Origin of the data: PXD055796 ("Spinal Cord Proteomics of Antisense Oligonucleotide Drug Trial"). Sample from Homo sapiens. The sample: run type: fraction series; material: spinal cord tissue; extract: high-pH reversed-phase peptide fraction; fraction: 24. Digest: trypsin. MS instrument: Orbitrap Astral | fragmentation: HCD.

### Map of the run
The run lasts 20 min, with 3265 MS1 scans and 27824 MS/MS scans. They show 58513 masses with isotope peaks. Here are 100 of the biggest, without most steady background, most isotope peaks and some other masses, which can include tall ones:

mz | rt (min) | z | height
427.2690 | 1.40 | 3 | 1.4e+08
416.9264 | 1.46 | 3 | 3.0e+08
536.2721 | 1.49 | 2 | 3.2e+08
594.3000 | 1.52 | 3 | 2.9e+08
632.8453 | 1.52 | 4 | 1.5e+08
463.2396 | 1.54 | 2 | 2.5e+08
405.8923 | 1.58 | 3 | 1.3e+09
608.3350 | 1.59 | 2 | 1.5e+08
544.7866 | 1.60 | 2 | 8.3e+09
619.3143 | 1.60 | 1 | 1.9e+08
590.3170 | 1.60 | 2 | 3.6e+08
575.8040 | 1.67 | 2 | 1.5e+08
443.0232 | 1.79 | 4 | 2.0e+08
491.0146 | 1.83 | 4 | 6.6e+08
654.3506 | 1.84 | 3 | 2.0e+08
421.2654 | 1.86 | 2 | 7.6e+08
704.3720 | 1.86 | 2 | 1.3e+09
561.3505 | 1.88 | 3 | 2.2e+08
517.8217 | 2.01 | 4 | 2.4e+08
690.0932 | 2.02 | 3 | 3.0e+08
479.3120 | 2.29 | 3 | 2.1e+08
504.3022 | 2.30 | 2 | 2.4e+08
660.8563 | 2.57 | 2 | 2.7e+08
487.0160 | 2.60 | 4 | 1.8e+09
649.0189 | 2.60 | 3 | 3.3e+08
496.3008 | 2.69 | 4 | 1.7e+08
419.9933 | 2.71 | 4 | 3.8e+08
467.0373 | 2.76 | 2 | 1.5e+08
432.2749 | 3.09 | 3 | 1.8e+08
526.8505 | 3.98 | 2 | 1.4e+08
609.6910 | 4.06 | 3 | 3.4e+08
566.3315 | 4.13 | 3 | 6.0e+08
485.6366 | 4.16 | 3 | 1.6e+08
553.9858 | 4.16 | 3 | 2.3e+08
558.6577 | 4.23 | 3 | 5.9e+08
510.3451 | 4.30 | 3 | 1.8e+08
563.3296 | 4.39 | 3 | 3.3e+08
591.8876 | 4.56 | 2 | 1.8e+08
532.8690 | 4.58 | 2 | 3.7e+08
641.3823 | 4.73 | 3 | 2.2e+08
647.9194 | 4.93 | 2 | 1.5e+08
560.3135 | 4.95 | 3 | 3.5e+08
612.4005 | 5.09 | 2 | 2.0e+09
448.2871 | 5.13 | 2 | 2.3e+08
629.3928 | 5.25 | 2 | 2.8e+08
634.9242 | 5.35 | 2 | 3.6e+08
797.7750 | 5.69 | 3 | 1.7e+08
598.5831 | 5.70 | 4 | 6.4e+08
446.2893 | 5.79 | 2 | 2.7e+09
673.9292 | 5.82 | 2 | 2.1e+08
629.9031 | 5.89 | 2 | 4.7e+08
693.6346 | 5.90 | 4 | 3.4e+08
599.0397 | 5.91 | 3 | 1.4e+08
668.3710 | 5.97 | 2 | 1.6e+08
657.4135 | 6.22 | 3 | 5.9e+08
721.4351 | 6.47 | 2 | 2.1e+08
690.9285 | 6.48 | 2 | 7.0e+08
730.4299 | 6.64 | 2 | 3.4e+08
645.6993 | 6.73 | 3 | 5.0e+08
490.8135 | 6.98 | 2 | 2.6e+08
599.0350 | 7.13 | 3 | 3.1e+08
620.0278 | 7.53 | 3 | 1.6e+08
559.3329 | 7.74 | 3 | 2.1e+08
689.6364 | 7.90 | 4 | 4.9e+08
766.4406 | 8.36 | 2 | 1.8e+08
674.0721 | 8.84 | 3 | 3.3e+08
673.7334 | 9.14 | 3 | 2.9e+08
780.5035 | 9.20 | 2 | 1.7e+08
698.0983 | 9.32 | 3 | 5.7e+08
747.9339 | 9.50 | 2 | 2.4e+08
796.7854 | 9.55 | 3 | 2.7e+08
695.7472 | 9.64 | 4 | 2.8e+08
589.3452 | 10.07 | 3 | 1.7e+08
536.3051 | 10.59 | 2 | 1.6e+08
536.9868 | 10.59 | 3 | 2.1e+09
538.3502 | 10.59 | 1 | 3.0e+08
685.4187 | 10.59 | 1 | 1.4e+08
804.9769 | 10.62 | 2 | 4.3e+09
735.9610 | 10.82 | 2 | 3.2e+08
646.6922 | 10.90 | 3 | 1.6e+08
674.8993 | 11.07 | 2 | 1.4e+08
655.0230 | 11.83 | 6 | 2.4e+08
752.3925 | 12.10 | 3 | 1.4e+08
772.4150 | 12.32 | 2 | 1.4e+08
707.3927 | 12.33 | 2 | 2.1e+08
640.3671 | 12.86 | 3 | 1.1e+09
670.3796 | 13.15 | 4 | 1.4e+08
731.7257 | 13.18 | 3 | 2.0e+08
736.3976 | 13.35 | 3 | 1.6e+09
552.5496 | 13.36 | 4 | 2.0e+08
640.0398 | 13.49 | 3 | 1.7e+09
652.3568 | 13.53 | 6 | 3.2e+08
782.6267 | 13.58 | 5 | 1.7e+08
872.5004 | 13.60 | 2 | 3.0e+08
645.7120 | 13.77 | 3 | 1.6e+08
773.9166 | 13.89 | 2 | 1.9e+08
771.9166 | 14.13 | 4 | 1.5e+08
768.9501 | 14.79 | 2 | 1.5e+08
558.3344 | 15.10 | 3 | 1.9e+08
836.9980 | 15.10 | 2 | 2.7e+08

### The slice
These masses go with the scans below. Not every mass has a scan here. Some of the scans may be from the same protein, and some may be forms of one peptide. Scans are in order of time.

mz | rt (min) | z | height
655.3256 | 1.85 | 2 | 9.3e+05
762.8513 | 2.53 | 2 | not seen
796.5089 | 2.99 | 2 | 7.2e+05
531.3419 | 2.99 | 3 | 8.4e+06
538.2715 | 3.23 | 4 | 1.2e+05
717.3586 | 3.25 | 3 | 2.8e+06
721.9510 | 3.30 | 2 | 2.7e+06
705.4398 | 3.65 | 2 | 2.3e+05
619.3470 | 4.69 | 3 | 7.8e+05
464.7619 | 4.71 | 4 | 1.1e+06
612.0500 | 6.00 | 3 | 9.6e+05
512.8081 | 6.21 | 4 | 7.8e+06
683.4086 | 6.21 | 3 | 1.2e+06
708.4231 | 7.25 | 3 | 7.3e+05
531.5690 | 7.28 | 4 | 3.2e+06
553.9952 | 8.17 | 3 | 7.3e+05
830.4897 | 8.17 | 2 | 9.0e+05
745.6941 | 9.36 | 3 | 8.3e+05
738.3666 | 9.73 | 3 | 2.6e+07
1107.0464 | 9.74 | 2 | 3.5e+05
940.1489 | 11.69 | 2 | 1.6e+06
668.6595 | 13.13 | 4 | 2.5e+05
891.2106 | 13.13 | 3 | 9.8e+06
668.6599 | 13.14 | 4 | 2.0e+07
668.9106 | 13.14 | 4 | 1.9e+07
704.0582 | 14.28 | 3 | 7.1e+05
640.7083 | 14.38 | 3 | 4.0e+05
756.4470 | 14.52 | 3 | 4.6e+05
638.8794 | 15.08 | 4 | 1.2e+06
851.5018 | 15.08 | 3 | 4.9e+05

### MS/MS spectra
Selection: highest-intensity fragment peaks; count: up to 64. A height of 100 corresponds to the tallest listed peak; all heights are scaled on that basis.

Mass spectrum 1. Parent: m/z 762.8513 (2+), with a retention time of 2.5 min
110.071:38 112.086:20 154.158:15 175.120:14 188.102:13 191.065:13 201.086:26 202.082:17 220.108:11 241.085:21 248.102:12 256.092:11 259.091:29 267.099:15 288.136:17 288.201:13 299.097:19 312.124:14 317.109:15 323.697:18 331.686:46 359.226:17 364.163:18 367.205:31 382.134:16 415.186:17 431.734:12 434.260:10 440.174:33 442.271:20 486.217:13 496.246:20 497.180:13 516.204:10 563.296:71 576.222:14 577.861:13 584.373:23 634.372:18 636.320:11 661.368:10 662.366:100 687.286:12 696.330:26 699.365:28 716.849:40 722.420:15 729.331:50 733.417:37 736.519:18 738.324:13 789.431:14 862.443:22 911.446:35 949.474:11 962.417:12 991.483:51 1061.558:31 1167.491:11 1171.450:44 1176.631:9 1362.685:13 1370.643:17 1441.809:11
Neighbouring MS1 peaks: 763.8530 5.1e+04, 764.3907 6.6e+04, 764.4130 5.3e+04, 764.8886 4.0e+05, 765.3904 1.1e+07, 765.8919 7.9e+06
Proposed peptide: (tmtpro)-EEVAEEAQSGGD [0.99]
Labelled peaks: {"191.065": "y2", "202.082": "internal SGG", "317.109": "y4-18", "434.260": "b1", "516.204": "y6-18", "563.296": "b2", "634.372": "a3", "662.366": "b3", "862.443": "b5", "962.417": "y10", "991.483": "b6"}

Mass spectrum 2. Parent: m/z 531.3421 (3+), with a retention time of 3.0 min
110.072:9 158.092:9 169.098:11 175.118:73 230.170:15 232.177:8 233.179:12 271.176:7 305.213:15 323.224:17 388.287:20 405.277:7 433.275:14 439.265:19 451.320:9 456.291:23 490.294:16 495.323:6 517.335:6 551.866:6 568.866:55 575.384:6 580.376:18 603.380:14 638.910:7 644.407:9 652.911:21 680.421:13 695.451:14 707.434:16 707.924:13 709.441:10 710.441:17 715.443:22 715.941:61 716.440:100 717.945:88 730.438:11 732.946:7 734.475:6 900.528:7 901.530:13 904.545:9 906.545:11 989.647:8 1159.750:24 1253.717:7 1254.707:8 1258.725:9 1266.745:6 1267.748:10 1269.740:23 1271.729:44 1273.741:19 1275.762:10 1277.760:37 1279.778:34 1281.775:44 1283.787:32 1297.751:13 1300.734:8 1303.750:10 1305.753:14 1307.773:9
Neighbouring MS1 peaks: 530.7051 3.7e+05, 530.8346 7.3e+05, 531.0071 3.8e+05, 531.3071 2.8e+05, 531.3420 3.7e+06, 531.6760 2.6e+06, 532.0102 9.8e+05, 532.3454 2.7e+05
Proposed peptide: (tmtpro)-QGITK(tmtpro)PAIR [0.99]
Labelled peaks: {"158.092": "y1-17", "175.118": "y1", "271.176": "y2-17", "305.213": "cleaved tag", "405.277": "a1", "433.275": "b1", "439.265": "y4-17", "456.291": "y4", "490.294": "b2", "495.323": "y6^2", "551.866": "y7^2", "568.866": "b5^2", "575.384": "a3", "580.376": "y8^2", "603.380": "b3", "644.407": "b7-17^2", "652.911": "b7^2", "989.647": "y6", "1159.750": "y8"}

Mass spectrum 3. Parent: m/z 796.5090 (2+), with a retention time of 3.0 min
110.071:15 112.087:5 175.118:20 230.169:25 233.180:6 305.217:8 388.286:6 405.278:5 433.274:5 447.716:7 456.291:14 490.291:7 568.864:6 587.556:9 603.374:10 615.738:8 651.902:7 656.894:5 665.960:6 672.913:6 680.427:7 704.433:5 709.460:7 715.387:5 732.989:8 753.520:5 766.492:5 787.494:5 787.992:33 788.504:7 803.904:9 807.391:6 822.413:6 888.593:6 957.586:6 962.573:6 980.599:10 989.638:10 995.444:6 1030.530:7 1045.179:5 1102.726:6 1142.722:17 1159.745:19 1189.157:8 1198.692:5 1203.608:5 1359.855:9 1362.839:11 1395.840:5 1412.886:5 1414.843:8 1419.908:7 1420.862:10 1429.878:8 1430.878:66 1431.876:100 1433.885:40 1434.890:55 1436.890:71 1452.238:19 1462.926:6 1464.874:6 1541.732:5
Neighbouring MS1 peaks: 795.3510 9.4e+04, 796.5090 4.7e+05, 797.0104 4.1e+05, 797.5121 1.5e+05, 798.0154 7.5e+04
The same neutral mass as scan 2, in a different charge state and at about the same time. Shared peaks include that scan's b1, b2, b3, b5^2, y1, y4, y6 and y8.
Proposed peptide: (tmtpro)-QGITK(tmtpro)PAIR [0.99]
Labelled peaks: {"112.087": "R-17 immonium", "175.118": "y1", "405.278": "a1", "433.274": "b1", "456.291": "y4", "490.291": "b2", "568.864": "b5^2", "603.374": "b3", "704.433": "b4", "709.460": "b8^2", "787.494": "parent-18^2", "787.992": "parent-17^2", "888.593": "y5", "989.638": "y6", "1102.726": "y7", "1142.722": "y8-17", "1159.745": "y8"}

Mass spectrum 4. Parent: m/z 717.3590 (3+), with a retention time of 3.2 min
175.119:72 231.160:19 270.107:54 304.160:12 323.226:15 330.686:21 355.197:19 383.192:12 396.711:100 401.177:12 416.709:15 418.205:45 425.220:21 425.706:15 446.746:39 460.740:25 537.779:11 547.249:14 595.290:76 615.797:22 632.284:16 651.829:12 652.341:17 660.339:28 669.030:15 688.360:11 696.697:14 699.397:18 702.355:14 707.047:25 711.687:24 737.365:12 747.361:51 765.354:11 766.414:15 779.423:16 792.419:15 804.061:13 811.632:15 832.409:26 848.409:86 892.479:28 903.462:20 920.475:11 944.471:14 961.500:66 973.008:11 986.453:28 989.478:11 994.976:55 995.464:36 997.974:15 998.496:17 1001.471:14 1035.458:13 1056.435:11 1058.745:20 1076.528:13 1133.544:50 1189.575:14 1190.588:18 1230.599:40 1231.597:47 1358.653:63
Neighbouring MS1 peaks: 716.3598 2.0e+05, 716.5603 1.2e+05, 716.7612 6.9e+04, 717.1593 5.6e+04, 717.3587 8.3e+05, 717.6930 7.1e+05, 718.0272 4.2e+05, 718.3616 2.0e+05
Proposed peptide: (tmtpro)-RESDGAPGDLTSLENER [0.99]
Labelled peaks: {"175.119": "y1", "231.160": "b1^2", "270.107": "internal PGD", "304.160": "y2", "330.686": "b3-17^2", "383.192": "internal PGDL", "396.711": "b4^2", "401.177": "y3-17", "416.709": "b5-17^2", "418.205": "y3", "425.220": "b5^2", "460.740": "b6^2", "537.779": "b8^2", "547.249": "y4", "595.290": "b9^2", "615.797": "y11^2", "651.829": "b10^2", "660.339": "y5", "702.355": "b11^2", "711.687": "parent-17^3", "737.365": "b12-17^2", "747.361": "y6", "792.419": "b4", "832.409": "b5-17", "848.409": "y7", "892.479": "a6", "903.462": "b6-17", "920.475": "b6", "944.471": "y8-17", "961.500": "y8", "1076.528": "y9", "1133.544": "y10", "1189.575": "b9", "1190.588": "b9 13C", "1230.599": "y11", "1231.597": "y11 13C", "1358.653": "y13"}

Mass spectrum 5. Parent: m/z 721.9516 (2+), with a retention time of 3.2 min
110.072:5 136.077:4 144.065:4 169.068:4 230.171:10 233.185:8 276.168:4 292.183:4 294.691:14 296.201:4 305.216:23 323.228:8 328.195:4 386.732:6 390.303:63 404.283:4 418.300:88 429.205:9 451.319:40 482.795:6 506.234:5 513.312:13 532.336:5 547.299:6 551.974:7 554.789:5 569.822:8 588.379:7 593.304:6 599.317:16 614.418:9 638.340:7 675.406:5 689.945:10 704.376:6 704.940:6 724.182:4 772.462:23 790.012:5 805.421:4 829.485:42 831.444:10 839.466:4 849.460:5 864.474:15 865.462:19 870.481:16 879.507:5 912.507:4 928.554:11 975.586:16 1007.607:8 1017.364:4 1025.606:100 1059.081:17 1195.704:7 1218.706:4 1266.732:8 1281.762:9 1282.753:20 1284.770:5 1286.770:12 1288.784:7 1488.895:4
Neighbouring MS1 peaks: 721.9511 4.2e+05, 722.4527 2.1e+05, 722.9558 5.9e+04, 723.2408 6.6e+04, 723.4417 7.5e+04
Proposed peptide: (tmtpro)-LPVGPSHK(tmtpro) [0.99]
Labelled peaks: {"110.072": "H immonium", "305.216": "cleaved tag", "386.732": "y4^2", "390.303": "a1", "418.300": "b1", "451.319": "y1", "513.312": "y7^2", "588.379": "y2", "614.418": "b3", "675.406": "y3", "772.462": "y4", "829.485": "y5", "928.554": "y6", "1007.607": "y7-18", "1025.606": "y7"}

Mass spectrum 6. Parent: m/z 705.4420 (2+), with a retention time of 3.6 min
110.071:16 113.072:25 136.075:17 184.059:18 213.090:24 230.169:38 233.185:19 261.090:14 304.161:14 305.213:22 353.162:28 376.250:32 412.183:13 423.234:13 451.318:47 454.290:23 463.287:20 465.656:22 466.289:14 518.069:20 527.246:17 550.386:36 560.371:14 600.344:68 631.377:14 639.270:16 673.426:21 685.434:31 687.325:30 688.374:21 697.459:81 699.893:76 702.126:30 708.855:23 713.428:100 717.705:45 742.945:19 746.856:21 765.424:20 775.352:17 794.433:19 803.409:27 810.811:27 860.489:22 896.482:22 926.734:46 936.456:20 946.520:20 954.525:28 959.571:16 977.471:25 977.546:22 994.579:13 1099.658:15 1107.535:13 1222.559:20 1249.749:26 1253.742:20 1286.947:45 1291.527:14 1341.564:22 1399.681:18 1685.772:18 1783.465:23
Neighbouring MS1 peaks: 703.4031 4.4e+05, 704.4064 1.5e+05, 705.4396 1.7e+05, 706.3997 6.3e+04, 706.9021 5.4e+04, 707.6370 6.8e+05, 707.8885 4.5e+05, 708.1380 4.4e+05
Proposed peptide: (tmtpro)-ASHIFVK(tmtpro) [0.99]
Labelled peaks: {"110.071": "H immonium", "305.213": "cleaved tag", "376.250": "b1", "451.318": "y1", "463.287": "b2", "550.386": "y2", "600.344": "b3", "685.434": "a4", "697.459": "y3", "713.428": "b4", "860.489": "b5", "959.571": "b6"}

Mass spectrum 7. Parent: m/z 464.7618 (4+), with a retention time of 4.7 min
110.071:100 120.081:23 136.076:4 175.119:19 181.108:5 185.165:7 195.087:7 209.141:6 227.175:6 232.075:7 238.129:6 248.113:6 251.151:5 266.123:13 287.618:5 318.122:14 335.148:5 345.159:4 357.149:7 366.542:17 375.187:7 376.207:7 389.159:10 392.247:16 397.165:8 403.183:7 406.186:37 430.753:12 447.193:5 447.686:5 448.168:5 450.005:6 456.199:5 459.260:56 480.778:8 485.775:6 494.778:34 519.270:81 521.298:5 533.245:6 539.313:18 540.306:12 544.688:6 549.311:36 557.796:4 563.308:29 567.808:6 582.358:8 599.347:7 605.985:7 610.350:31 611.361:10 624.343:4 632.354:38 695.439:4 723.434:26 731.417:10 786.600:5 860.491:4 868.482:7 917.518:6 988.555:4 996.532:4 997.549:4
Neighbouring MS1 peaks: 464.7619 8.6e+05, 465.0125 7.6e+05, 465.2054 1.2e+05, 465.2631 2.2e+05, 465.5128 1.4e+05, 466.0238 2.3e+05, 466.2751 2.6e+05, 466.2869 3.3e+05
Proposed peptide: (tmtpro)-SFALHGAHVILAC(cam)R [0.99]
Labelled peaks: {"110.071": "H immonium", "120.081": "F immonium", "175.119": "y1", "195.087": "internal HG", "227.175": "internal IL", "232.075": "internal AC(cam)", "251.151": "internal LH", "266.123": "internal HGA", "318.122": "y2-17", "335.148": "y2", "345.159": "internal LAC(cam)", "389.159": "y3-17", "392.247": "b1", "403.183": "internal HGAH", "406.186": "y3", "430.753": "b5^2", "459.260": "b6^2", "485.775": "b7-18^2", "494.778": "b7^2", "519.270": "y4", "521.298": "b2-18", "539.313": "b2", "563.308": "b8^2", "582.358": "a3", "610.350": "b3", "632.354": "y5", "695.439": "a4", "723.434": "b4", "731.417": "y6", "860.491": "b5", "868.482": "y7", "917.518": "b6", "988.555": "b7", "996.532": "y9"}

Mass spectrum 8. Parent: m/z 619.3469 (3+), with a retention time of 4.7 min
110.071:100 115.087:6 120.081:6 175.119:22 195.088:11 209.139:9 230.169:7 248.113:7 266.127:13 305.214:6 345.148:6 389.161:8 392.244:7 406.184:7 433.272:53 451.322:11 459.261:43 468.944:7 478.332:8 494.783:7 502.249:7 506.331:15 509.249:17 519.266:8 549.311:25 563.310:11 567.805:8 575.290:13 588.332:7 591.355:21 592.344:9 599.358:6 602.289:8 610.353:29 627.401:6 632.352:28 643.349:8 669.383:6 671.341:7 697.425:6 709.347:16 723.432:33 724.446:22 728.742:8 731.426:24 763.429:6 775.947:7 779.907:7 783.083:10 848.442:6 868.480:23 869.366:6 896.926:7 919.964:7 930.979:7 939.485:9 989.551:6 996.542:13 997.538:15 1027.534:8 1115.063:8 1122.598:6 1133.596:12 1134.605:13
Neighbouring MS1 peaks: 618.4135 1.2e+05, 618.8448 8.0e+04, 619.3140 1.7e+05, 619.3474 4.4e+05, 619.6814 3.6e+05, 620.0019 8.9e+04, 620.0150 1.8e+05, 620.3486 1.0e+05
The same neutral mass as scan 7, in a different charge state and at about the same time. Recurring here: scan 7's b8^2, y1, y3, y4, y5, y6, y7 and y9.
Proposed peptide: (tmtpro)-SFALHGAHVILAC(cam)R [0.99]
Labelled peaks: {"110.071": "H immonium", "120.081": "F immonium", "175.119": "y1", "195.088": "internal HG", "305.214": "cleaved tag", "389.161": "y3-17", "392.244": "b1", "406.184": "y3", "459.261": "b6^2", "494.783": "b7^2", "502.249": "y4-17", "519.266": "y4", "563.310": "b8^2", "592.344": "b3-18", "610.353": "b3", "632.352": "y5", "669.383": "b10^2", "723.432": "b4", "731.426": "y6", "868.480": "y7", "996.542": "y9", "997.538": "y9 13C", "1133.596": "y10", "1134.605": "y10 13C"}

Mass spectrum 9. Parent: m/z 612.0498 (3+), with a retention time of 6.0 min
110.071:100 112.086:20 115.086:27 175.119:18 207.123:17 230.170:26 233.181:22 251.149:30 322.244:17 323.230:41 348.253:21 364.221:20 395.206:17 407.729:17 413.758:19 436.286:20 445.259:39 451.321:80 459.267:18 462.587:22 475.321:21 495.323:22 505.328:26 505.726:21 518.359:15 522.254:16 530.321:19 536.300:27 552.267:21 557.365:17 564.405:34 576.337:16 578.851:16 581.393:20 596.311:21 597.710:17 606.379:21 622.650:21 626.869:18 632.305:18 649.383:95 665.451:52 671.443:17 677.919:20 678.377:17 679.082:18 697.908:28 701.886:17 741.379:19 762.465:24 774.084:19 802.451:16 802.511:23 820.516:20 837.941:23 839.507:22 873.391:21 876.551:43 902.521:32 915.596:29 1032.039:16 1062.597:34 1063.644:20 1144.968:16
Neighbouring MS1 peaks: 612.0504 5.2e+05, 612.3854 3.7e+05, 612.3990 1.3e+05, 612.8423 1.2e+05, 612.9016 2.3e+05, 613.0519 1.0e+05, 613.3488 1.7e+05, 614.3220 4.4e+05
Proposed peptide: (tmtpro)-SSGIIRLHTIK(tmtpro) selected as M+1 [0.90]
Labelled peaks: {"110.071": "H immonium", "112.086": "R-17 immonium", "451.321": "y1", "536.300": "b3", "564.405": "y2", "626.869": "b9-17^2", "649.383": "b4", "665.451": "y3", "762.465": "b5", "802.511": "y4", "915.596": "y5"}

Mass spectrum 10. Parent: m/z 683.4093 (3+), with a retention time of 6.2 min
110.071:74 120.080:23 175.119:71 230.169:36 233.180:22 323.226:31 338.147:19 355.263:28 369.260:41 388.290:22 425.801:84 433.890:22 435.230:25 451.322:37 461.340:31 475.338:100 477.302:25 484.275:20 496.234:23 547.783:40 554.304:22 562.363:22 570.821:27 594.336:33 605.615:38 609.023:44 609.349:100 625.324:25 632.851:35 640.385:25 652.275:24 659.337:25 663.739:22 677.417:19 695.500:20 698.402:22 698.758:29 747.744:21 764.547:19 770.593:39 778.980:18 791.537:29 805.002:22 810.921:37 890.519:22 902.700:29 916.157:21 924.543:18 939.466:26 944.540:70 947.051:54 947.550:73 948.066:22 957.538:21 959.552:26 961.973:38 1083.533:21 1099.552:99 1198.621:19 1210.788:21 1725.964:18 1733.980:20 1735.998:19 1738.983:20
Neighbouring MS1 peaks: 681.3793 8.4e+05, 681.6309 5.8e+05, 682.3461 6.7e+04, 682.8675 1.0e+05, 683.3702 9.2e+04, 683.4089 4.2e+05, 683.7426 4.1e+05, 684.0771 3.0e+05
Proposed peptide: (tmtpro)-K(tmtpro)LVPFATELHER [0.90]
Labelled peaks: {"110.071": "H immonium", "120.080": "F immonium", "175.119": "y1", "369.260": "b1^2", "425.801": "b2^2", "475.338": "b3^2", "554.304": "y4", "659.337": "internal PFATEL", "1099.552": "y9", "1198.621": "y10"}

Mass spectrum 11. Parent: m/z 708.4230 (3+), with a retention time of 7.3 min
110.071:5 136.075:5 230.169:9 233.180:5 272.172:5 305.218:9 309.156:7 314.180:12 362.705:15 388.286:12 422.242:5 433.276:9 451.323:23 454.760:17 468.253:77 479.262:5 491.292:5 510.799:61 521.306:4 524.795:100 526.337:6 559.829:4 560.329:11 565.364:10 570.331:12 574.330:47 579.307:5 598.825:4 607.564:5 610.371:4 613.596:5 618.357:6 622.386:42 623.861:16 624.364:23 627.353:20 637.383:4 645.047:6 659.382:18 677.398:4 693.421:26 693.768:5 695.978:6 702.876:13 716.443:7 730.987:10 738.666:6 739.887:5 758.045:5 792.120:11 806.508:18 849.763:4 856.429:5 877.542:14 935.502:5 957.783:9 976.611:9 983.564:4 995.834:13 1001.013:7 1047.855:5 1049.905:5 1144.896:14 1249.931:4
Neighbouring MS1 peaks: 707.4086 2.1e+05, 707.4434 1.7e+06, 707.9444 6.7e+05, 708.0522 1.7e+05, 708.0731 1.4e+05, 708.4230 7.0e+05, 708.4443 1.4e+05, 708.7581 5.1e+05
Proposed peptide: (tmtpro)-QHGPPNIVVAIAGNK(tmtpro) [0.99]
Labelled peaks: {"110.071": "H immonium", "309.156": "internal PPN", "314.180": "b3^2", "362.705": "b4^2", "422.242": "internal PPNI", "433.276": "b1", "451.323": "y1", "468.253": "b6^2", "521.306": "internal PPNIV", "524.795": "b7^2", "565.364": "y2", "570.331": "b2", "574.330": "b8^2", "622.386": "y3", "623.861": "b9^2", "624.364": "b9^2 13C", "627.353": "b3", "659.382": "b10^2", "693.421": "y4", "806.508": "y5", "877.542": "y6", "935.502": "b6", "976.611": "y7"}

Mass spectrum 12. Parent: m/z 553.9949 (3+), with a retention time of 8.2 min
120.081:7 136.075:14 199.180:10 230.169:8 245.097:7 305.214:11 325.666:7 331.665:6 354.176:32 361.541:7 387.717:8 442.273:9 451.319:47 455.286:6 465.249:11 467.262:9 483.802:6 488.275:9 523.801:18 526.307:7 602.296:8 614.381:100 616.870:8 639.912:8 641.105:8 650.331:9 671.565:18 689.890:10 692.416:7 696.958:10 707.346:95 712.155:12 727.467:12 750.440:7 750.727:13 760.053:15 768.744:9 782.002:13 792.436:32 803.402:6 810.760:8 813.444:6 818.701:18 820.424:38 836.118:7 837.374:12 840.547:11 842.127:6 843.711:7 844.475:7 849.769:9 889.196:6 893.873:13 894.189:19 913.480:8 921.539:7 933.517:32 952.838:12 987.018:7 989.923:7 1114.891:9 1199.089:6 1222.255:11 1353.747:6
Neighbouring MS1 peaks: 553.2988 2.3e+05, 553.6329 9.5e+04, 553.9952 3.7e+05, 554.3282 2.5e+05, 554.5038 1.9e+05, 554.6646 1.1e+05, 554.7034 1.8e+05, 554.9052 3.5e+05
Proposed peptide: (tmtpro)-C(cam)ANGLLIYK(tmtpro) [0.99]
Labelled peaks: {"136.075": "Y immonium", "305.214": "cleaved tag", "451.319": "y1", "465.249": "b1", "614.381": "y2", "650.331": "b3", "707.346": "b4", "727.467": "y3", "792.436": "a5", "803.402": "b5-17", "820.424": "b5", "840.547": "y4", "933.517": "b6"}

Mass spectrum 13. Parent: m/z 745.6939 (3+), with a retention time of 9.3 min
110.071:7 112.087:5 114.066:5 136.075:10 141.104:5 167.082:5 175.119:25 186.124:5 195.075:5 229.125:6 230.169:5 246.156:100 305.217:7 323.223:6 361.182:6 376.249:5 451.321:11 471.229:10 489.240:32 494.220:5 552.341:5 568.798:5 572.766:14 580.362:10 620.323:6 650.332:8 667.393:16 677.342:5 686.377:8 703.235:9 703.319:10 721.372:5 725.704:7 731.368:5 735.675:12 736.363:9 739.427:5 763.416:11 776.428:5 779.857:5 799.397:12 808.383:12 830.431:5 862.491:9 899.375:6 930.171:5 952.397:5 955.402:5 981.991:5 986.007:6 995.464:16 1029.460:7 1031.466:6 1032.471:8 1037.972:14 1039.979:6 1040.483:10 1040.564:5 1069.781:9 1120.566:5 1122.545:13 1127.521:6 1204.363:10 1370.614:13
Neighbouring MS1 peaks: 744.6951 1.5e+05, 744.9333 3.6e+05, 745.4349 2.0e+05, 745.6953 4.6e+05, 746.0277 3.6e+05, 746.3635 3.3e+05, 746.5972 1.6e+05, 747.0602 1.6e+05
Proposed peptide: (tmtpro)-AEDGSVIDYELIDQDAR with a sodium ion in place of a proton (+21.982 Da); the site is not settled [0.90]
Labelled peaks: {"112.087": "R-17 immonium", "136.075": "Y immonium", "175.119": "y1", "246.156": "y2", "361.182": "y3", "376.249": "b1", "471.229": "y4-18", "489.240": "y4", "620.323": "b3", "677.342": "b4", "736.363": "y12^2", "779.857": "y13^2", "808.383": "y14^2", "830.431": "y7", "1122.545": "y9"}

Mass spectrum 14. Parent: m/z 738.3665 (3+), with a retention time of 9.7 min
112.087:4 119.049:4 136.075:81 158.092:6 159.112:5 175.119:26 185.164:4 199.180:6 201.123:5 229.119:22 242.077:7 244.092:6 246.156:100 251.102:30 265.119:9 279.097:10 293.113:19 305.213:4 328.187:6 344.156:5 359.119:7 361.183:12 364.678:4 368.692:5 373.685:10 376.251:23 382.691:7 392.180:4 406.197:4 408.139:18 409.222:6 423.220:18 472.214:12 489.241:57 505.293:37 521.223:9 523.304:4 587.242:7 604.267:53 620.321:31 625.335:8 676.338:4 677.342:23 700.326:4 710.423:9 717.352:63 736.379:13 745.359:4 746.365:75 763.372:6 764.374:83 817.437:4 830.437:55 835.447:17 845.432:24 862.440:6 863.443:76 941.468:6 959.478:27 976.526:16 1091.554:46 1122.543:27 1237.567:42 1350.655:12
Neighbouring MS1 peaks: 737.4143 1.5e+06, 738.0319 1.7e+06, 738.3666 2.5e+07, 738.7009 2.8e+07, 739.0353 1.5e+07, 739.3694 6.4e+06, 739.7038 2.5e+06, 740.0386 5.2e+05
Relative to scan 13, this peptide measures about 21.98 Da lighter. Shared peaks include that scan's b3, b4, y1, y2, y3, y4, y7 and y9.
Proposed peptide: (tmtpro)-AEDGSVIDYELIDQDAR [0.99]
Labelled peaks: {"112.087": "R-17 immonium", "136.075": "Y immonium", "158.092": "y1-17", "175.119": "y1", "201.123": "internal ID-28", "229.119": "internal ID", "244.092": "internal DQ", "246.156": "y2", "251.102": "internal DY-28", "265.119": "internal YE-28", "279.097": "internal DY", "293.113": "internal YE", "305.213": "cleaved tag", "328.187": "internal VID", "344.156": "y3-17", "359.119": "internal DQD", "361.183": "y3", "376.251": "b1", "392.180": "internal IDY", "406.197": "internal YEL", "408.139": "internal DYE", "472.214": "y4-17", "489.241": "y4", "505.293": "b2", "521.223": "internal IDYE", "587.242": "y5-17", "604.267": "y5", "620.321": "b3", "677.342": "b4", "700.326": "y6-17", "717.352": "y6", "736.379": "a5", "746.365": "b5-18", "764.374": "b5", "830.437": "y7", "835.447": "a6", "845.432": "b6-18", "863.443": "b6", "941.468": "y8-18", "959.478": "y8", "976.526": "b7", "1091.554": "b8", "1122.543": "y9", "1237.567": "y10", "1350.655": "y11"}

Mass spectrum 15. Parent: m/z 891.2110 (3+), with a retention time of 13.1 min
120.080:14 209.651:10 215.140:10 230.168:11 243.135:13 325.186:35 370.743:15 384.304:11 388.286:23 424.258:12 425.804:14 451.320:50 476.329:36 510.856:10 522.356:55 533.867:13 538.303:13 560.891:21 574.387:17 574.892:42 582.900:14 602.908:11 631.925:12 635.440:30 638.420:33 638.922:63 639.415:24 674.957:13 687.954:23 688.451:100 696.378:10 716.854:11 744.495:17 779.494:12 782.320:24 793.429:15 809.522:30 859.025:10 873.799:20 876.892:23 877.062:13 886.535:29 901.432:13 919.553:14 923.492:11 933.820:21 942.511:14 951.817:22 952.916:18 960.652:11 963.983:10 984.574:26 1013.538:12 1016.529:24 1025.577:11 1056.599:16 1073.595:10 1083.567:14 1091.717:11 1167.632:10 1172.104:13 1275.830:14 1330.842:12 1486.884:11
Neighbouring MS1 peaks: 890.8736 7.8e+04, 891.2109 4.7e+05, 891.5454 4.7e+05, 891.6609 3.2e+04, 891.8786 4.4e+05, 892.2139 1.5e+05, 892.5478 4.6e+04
Proposed peptide: (tmtpro)-K(tmtpro)LTPVQVLEYGEAIAK(tmtpro) [0.99]
Labelled peaks: {"325.186": "internal PVQ", "424.258": "internal PVQV", "425.804": "b2^2", "451.320": "y1", "476.329": "b3^2", "522.356": "y2", "574.387": "b5^2", "635.440": "y3", "638.420": "b6^2", "687.954": "b7^2", "744.495": "b8^2", "1167.632": "y8-17", "1275.830": "b6"}

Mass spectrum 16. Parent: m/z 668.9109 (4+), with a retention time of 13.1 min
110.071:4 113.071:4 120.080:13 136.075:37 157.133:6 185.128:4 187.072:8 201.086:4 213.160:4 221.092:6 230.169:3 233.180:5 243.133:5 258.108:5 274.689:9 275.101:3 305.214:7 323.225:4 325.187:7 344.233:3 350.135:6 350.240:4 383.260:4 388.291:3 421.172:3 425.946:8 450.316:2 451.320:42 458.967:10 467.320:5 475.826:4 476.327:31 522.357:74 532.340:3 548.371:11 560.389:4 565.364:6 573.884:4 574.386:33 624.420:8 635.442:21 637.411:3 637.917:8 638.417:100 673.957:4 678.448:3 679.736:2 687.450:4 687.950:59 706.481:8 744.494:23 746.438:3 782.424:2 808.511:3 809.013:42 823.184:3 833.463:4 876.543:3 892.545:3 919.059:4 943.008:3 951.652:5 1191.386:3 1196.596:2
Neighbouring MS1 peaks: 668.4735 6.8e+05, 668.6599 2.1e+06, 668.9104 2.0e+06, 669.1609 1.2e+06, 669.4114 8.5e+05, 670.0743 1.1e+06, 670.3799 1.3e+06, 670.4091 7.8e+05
Proposed peptide: (tmtpro)-K(tmtpro)LTPVQVLEYGEAIAK(tmtpro) selected as M+1 [0.99]
Labelled peaks: {"136.075": "Y immonium", "157.133": "internal AI-28", "185.128": "internal AI", "187.072": "internal GE", "201.086": "internal EA", "213.160": "internal VL", "221.092": "internal YG", "243.133": "internal LE", "258.108": "internal GEA", "305.214": "cleaved tag", "325.187": "internal PVQ", "350.135": "internal EYG", "421.172": "internal YGEA", "451.320": "y1", "467.320": "b3-18^2", "476.327": "b3^2", "522.357": "y2", "574.386": "b5^2", "635.442": "y3", "638.417": "b6^2", "687.950": "b7^2", "706.481": "y4", "744.494": "b8^2", "809.013": "b9^2", "892.545": "y6", "919.059": "b11^2", "951.652": "b3"}

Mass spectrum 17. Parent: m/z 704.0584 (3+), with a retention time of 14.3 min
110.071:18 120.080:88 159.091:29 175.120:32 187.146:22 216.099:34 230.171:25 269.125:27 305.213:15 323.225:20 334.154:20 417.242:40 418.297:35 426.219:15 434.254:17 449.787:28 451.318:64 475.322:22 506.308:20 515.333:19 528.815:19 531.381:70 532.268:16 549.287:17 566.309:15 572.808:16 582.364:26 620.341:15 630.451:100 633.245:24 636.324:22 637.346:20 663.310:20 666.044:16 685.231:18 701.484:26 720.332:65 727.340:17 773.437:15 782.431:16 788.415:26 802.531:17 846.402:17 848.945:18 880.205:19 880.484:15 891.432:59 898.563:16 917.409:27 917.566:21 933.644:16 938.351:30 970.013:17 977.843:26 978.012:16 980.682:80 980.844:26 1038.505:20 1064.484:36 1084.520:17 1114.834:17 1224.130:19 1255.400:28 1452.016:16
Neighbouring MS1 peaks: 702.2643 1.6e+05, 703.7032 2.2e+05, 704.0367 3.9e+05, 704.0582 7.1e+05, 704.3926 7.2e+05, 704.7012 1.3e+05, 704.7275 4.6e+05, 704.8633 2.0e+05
Proposed peptide: (tmtpro)-ILVATN(deam)LFGRGMDIER [0.90]
Labelled peaks: {"120.080": "F immonium", "175.120": "y1", "305.213": "cleaved tag", "417.242": "y3", "418.297": "b1", "531.381": "b2", "532.268": "y4", "630.451": "b3", "663.310": "y5", "701.484": "b4", "720.332": "y6", "802.531": "b5", "917.566": "b6"}

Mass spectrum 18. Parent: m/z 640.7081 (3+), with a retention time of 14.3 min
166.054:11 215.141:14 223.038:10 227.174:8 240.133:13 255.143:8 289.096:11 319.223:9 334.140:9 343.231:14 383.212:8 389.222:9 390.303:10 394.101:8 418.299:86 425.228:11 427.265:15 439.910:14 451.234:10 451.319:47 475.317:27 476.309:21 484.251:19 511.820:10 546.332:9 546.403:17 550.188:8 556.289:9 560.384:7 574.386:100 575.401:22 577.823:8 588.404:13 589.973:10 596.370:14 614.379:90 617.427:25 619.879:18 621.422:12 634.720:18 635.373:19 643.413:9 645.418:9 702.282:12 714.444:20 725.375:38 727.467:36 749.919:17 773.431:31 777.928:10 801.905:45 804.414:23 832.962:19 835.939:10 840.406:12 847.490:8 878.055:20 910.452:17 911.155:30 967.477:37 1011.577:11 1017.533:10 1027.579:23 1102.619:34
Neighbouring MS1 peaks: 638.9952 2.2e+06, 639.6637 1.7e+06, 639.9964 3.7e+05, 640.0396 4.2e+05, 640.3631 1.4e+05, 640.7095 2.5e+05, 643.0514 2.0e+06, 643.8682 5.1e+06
Relative to scan 12, the neutral mass is about 260.14 Da heavier. The peaks in common include that scan's y1, y2 and y3. Shifted by that mass: scan 12's b1 to 725.375 (b4 here), b3 to 910.452 (b6 here), b4 to 967.477 (b7 here).
Proposed peptide: (tmtpro)-LGVC(triox)ANGLLIYK(tmtpro) [0.90]
Labelled peaks: {"390.303": "a1", "394.101": "internal C(triox)ANG", "418.299": "b1", "451.319": "y1", "475.317": "b2", "574.386": "b3", "596.370": "y2-18", "614.379": "y2", "725.375": "b4", "727.467": "y3", "910.452": "b6", "967.477": "b7"}

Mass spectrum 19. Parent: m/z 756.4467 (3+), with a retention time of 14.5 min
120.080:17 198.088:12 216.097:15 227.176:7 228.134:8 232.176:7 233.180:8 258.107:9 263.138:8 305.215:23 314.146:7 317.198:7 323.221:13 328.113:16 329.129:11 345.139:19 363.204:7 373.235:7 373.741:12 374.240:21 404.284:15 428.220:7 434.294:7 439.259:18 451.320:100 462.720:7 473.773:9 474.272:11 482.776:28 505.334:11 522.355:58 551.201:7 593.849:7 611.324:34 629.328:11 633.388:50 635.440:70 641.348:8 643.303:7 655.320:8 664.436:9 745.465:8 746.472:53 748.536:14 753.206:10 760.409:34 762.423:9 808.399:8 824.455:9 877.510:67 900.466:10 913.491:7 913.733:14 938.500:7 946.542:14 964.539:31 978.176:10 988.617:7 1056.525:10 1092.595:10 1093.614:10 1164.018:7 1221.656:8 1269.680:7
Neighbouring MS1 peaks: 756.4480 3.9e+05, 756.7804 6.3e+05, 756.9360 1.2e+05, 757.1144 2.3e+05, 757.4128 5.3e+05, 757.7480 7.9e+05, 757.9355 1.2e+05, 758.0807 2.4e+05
Proposed peptide: (tmtpro)-VTQLMSQEANLLLAK(tmtpro) [0.99]
Labelled peaks: {"198.088": "internal SQ-18", "216.097": "internal SQ", "227.176": "internal LL", "228.134": "internal NL", "258.107": "internal QE", "305.215": "cleaved tag", "345.139": "internal SQE", "404.284": "b1", "434.294": "y1-17", "451.320": "y1", "505.334": "b2", "522.355": "y2", "633.388": "b3", "635.440": "y3", "746.472": "b4", "748.536": "y4", "877.510": "b5", "946.542": "b6-18", "964.539": "b6", "1092.595": "b7", "1221.656": "b8"}

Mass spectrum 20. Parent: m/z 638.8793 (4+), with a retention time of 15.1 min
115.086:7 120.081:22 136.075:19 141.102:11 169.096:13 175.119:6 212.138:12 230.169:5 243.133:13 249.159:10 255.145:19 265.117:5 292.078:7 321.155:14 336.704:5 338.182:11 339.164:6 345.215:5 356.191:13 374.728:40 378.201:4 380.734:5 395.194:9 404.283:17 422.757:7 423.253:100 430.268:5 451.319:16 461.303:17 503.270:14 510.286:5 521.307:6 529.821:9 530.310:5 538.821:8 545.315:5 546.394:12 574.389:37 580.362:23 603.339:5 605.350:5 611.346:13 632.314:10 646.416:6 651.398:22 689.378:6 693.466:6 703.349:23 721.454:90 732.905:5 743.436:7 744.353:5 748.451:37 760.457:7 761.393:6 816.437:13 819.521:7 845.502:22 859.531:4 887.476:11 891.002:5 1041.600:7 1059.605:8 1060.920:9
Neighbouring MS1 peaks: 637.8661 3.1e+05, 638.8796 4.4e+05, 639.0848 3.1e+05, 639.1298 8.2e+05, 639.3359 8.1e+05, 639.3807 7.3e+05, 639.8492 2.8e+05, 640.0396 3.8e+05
Proposed peptide: (tmtpro)-VGIFPRTYIELLPPAEK(tmtpro) selected as M+1 [0.90]
Labelled peaks: {"120.081": "F immonium", "136.075": "Y immonium", "141.102": "internal PA-28", "169.096": "internal PA", "243.133": "internal IE", "265.117": "internal TY", "374.728": "y4^2", "378.201": "internal TYI", "395.194": "internal PPAE", "404.283": "b1", "423.253": "y5^2", "451.319": "y1", "461.303": "b2", "529.821": "b7-17^2", "546.394": "a3", "574.389": "b3", "580.362": "y2", "611.346": "b8-17^2", "651.398": "y3", "721.454": "b4", "748.451": "y4", "845.502": "y5"}

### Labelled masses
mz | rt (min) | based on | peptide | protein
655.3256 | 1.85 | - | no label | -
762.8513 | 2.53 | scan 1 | (tmtpro)-EEVAEEAQSGGD | SNCG
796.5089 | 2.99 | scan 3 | (tmtpro)-QGITK(tmtpro)PAIR | H4C1
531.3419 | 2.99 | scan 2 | (tmtpro)-QGITK(tmtpro)PAIR | H4C1
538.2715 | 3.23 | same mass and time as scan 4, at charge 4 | (tmtpro)-RESDGAPGDLTSLENER | SORBS1
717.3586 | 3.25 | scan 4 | (tmtpro)-RESDGAPGDLTSLENER | SORBS1
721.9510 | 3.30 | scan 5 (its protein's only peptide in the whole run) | (tmtpro)-LPVGPSHK(tmtpro) | NDUFA7 (rests on one peptide)
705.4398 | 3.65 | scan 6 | (tmtpro)-ASHIFVK(tmtpro) | TJP1
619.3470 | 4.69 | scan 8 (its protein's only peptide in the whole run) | (tmtpro)-SFALHGAHVILAC(cam)R | WWOX (rests on one peptide)
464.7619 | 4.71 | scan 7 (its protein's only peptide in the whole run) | (tmtpro)-SFALHGAHVILAC(cam)R | WWOX (rests on one peptide)
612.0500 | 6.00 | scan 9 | (tmtpro)-SSGIIRLHTIK(tmtpro) selected as M+1 | TJP1
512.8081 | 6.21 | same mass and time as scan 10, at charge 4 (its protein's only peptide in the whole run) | (tmtpro)-K(tmtpro)LVPFATELHER | APOA4 (rests on one peptide)
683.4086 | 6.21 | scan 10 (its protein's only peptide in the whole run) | (tmtpro)-K(tmtpro)LVPFATELHER | APOA4 (rests on one peptide)
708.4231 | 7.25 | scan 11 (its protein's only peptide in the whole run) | (tmtpro)-QHGPPNIVVAIAGNK(tmtpro) | RAB22A (rests on one peptide)
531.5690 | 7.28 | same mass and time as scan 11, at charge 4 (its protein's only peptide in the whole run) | (tmtpro)-QHGPPNIVVAIAGNK(tmtpro) | RAB22A (rests on one peptide)
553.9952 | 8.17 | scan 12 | (tmtpro)-C(cam)ANGLLIYK(tmtpro) | EPB41L2
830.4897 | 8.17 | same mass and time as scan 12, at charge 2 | (tmtpro)-C(cam)ANGLLIYK(tmtpro) | EPB41L2
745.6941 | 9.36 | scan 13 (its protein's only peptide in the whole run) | (tmtpro)-AEDGSVIDYELIDQDAR plus a sodium ion in place of a proton (+21.982 Da), site not determined | ANXA2 (rests on one peptide)
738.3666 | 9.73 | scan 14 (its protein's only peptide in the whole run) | (tmtpro)-AEDGSVIDYELIDQDAR | ANXA2 (rests on one peptide)
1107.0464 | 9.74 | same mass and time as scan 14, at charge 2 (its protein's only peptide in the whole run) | (tmtpro)-AEDGSVIDYELIDQDAR | ANXA2 (rests on one peptide)
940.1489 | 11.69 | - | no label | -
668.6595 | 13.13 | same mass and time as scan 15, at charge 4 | (tmtpro)-K(tmtpro)LTPVQVLEYGEAIAK(tmtpro) | SORBS1
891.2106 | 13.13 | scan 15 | (tmtpro)-K(tmtpro)LTPVQVLEYGEAIAK(tmtpro) | SORBS1
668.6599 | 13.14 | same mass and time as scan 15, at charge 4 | (tmtpro)-K(tmtpro)LTPVQVLEYGEAIAK(tmtpro) | SORBS1
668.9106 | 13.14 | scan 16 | (tmtpro)-K(tmtpro)LTPVQVLEYGEAIAK(tmtpro) selected as M+1 | SORBS1
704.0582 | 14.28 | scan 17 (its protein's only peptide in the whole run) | (tmtpro)-ILVATN(deam)LFGRGMDIER | DDX39A (or a close relative) (rests on one peptide)
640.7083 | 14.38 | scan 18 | (tmtpro)-LGVC(triox)ANGLLIYK(tmtpro) | EPB41L2
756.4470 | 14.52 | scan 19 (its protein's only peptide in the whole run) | (tmtpro)-VTQLMSQEANLLLAK(tmtpro) | KIF21B (rests on one peptide)
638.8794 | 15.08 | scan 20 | (tmtpro)-VGIFPRTYIELLPPAEK(tmtpro) selected as M+1 | SORBS1
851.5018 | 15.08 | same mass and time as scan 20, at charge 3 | (tmtpro)-VGIFPRTYIELLPPAEK(tmtpro) selected as M+1 | SORBS1

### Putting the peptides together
- Scans 4, 15, 16 and 20: 3 peptides of Sorbin and SH3 domain-containing protein 1 (SORBS1, Q9BX66). These scans cover residues 663-679, 839-855 and 860-875 of its 1292 residues.
- Scans 6 and 9: 2 peptides of Tight junction protein 1 (TJP1, Q07157). These scans cover residues 203-209 and 685-695 of its 1748 residues.
- Scans 12 and 18: 2 peptides of Band 4.1-like protein 2 (EPB41L2, O43491). These scans cover residues 421-432 of its 1005 residues.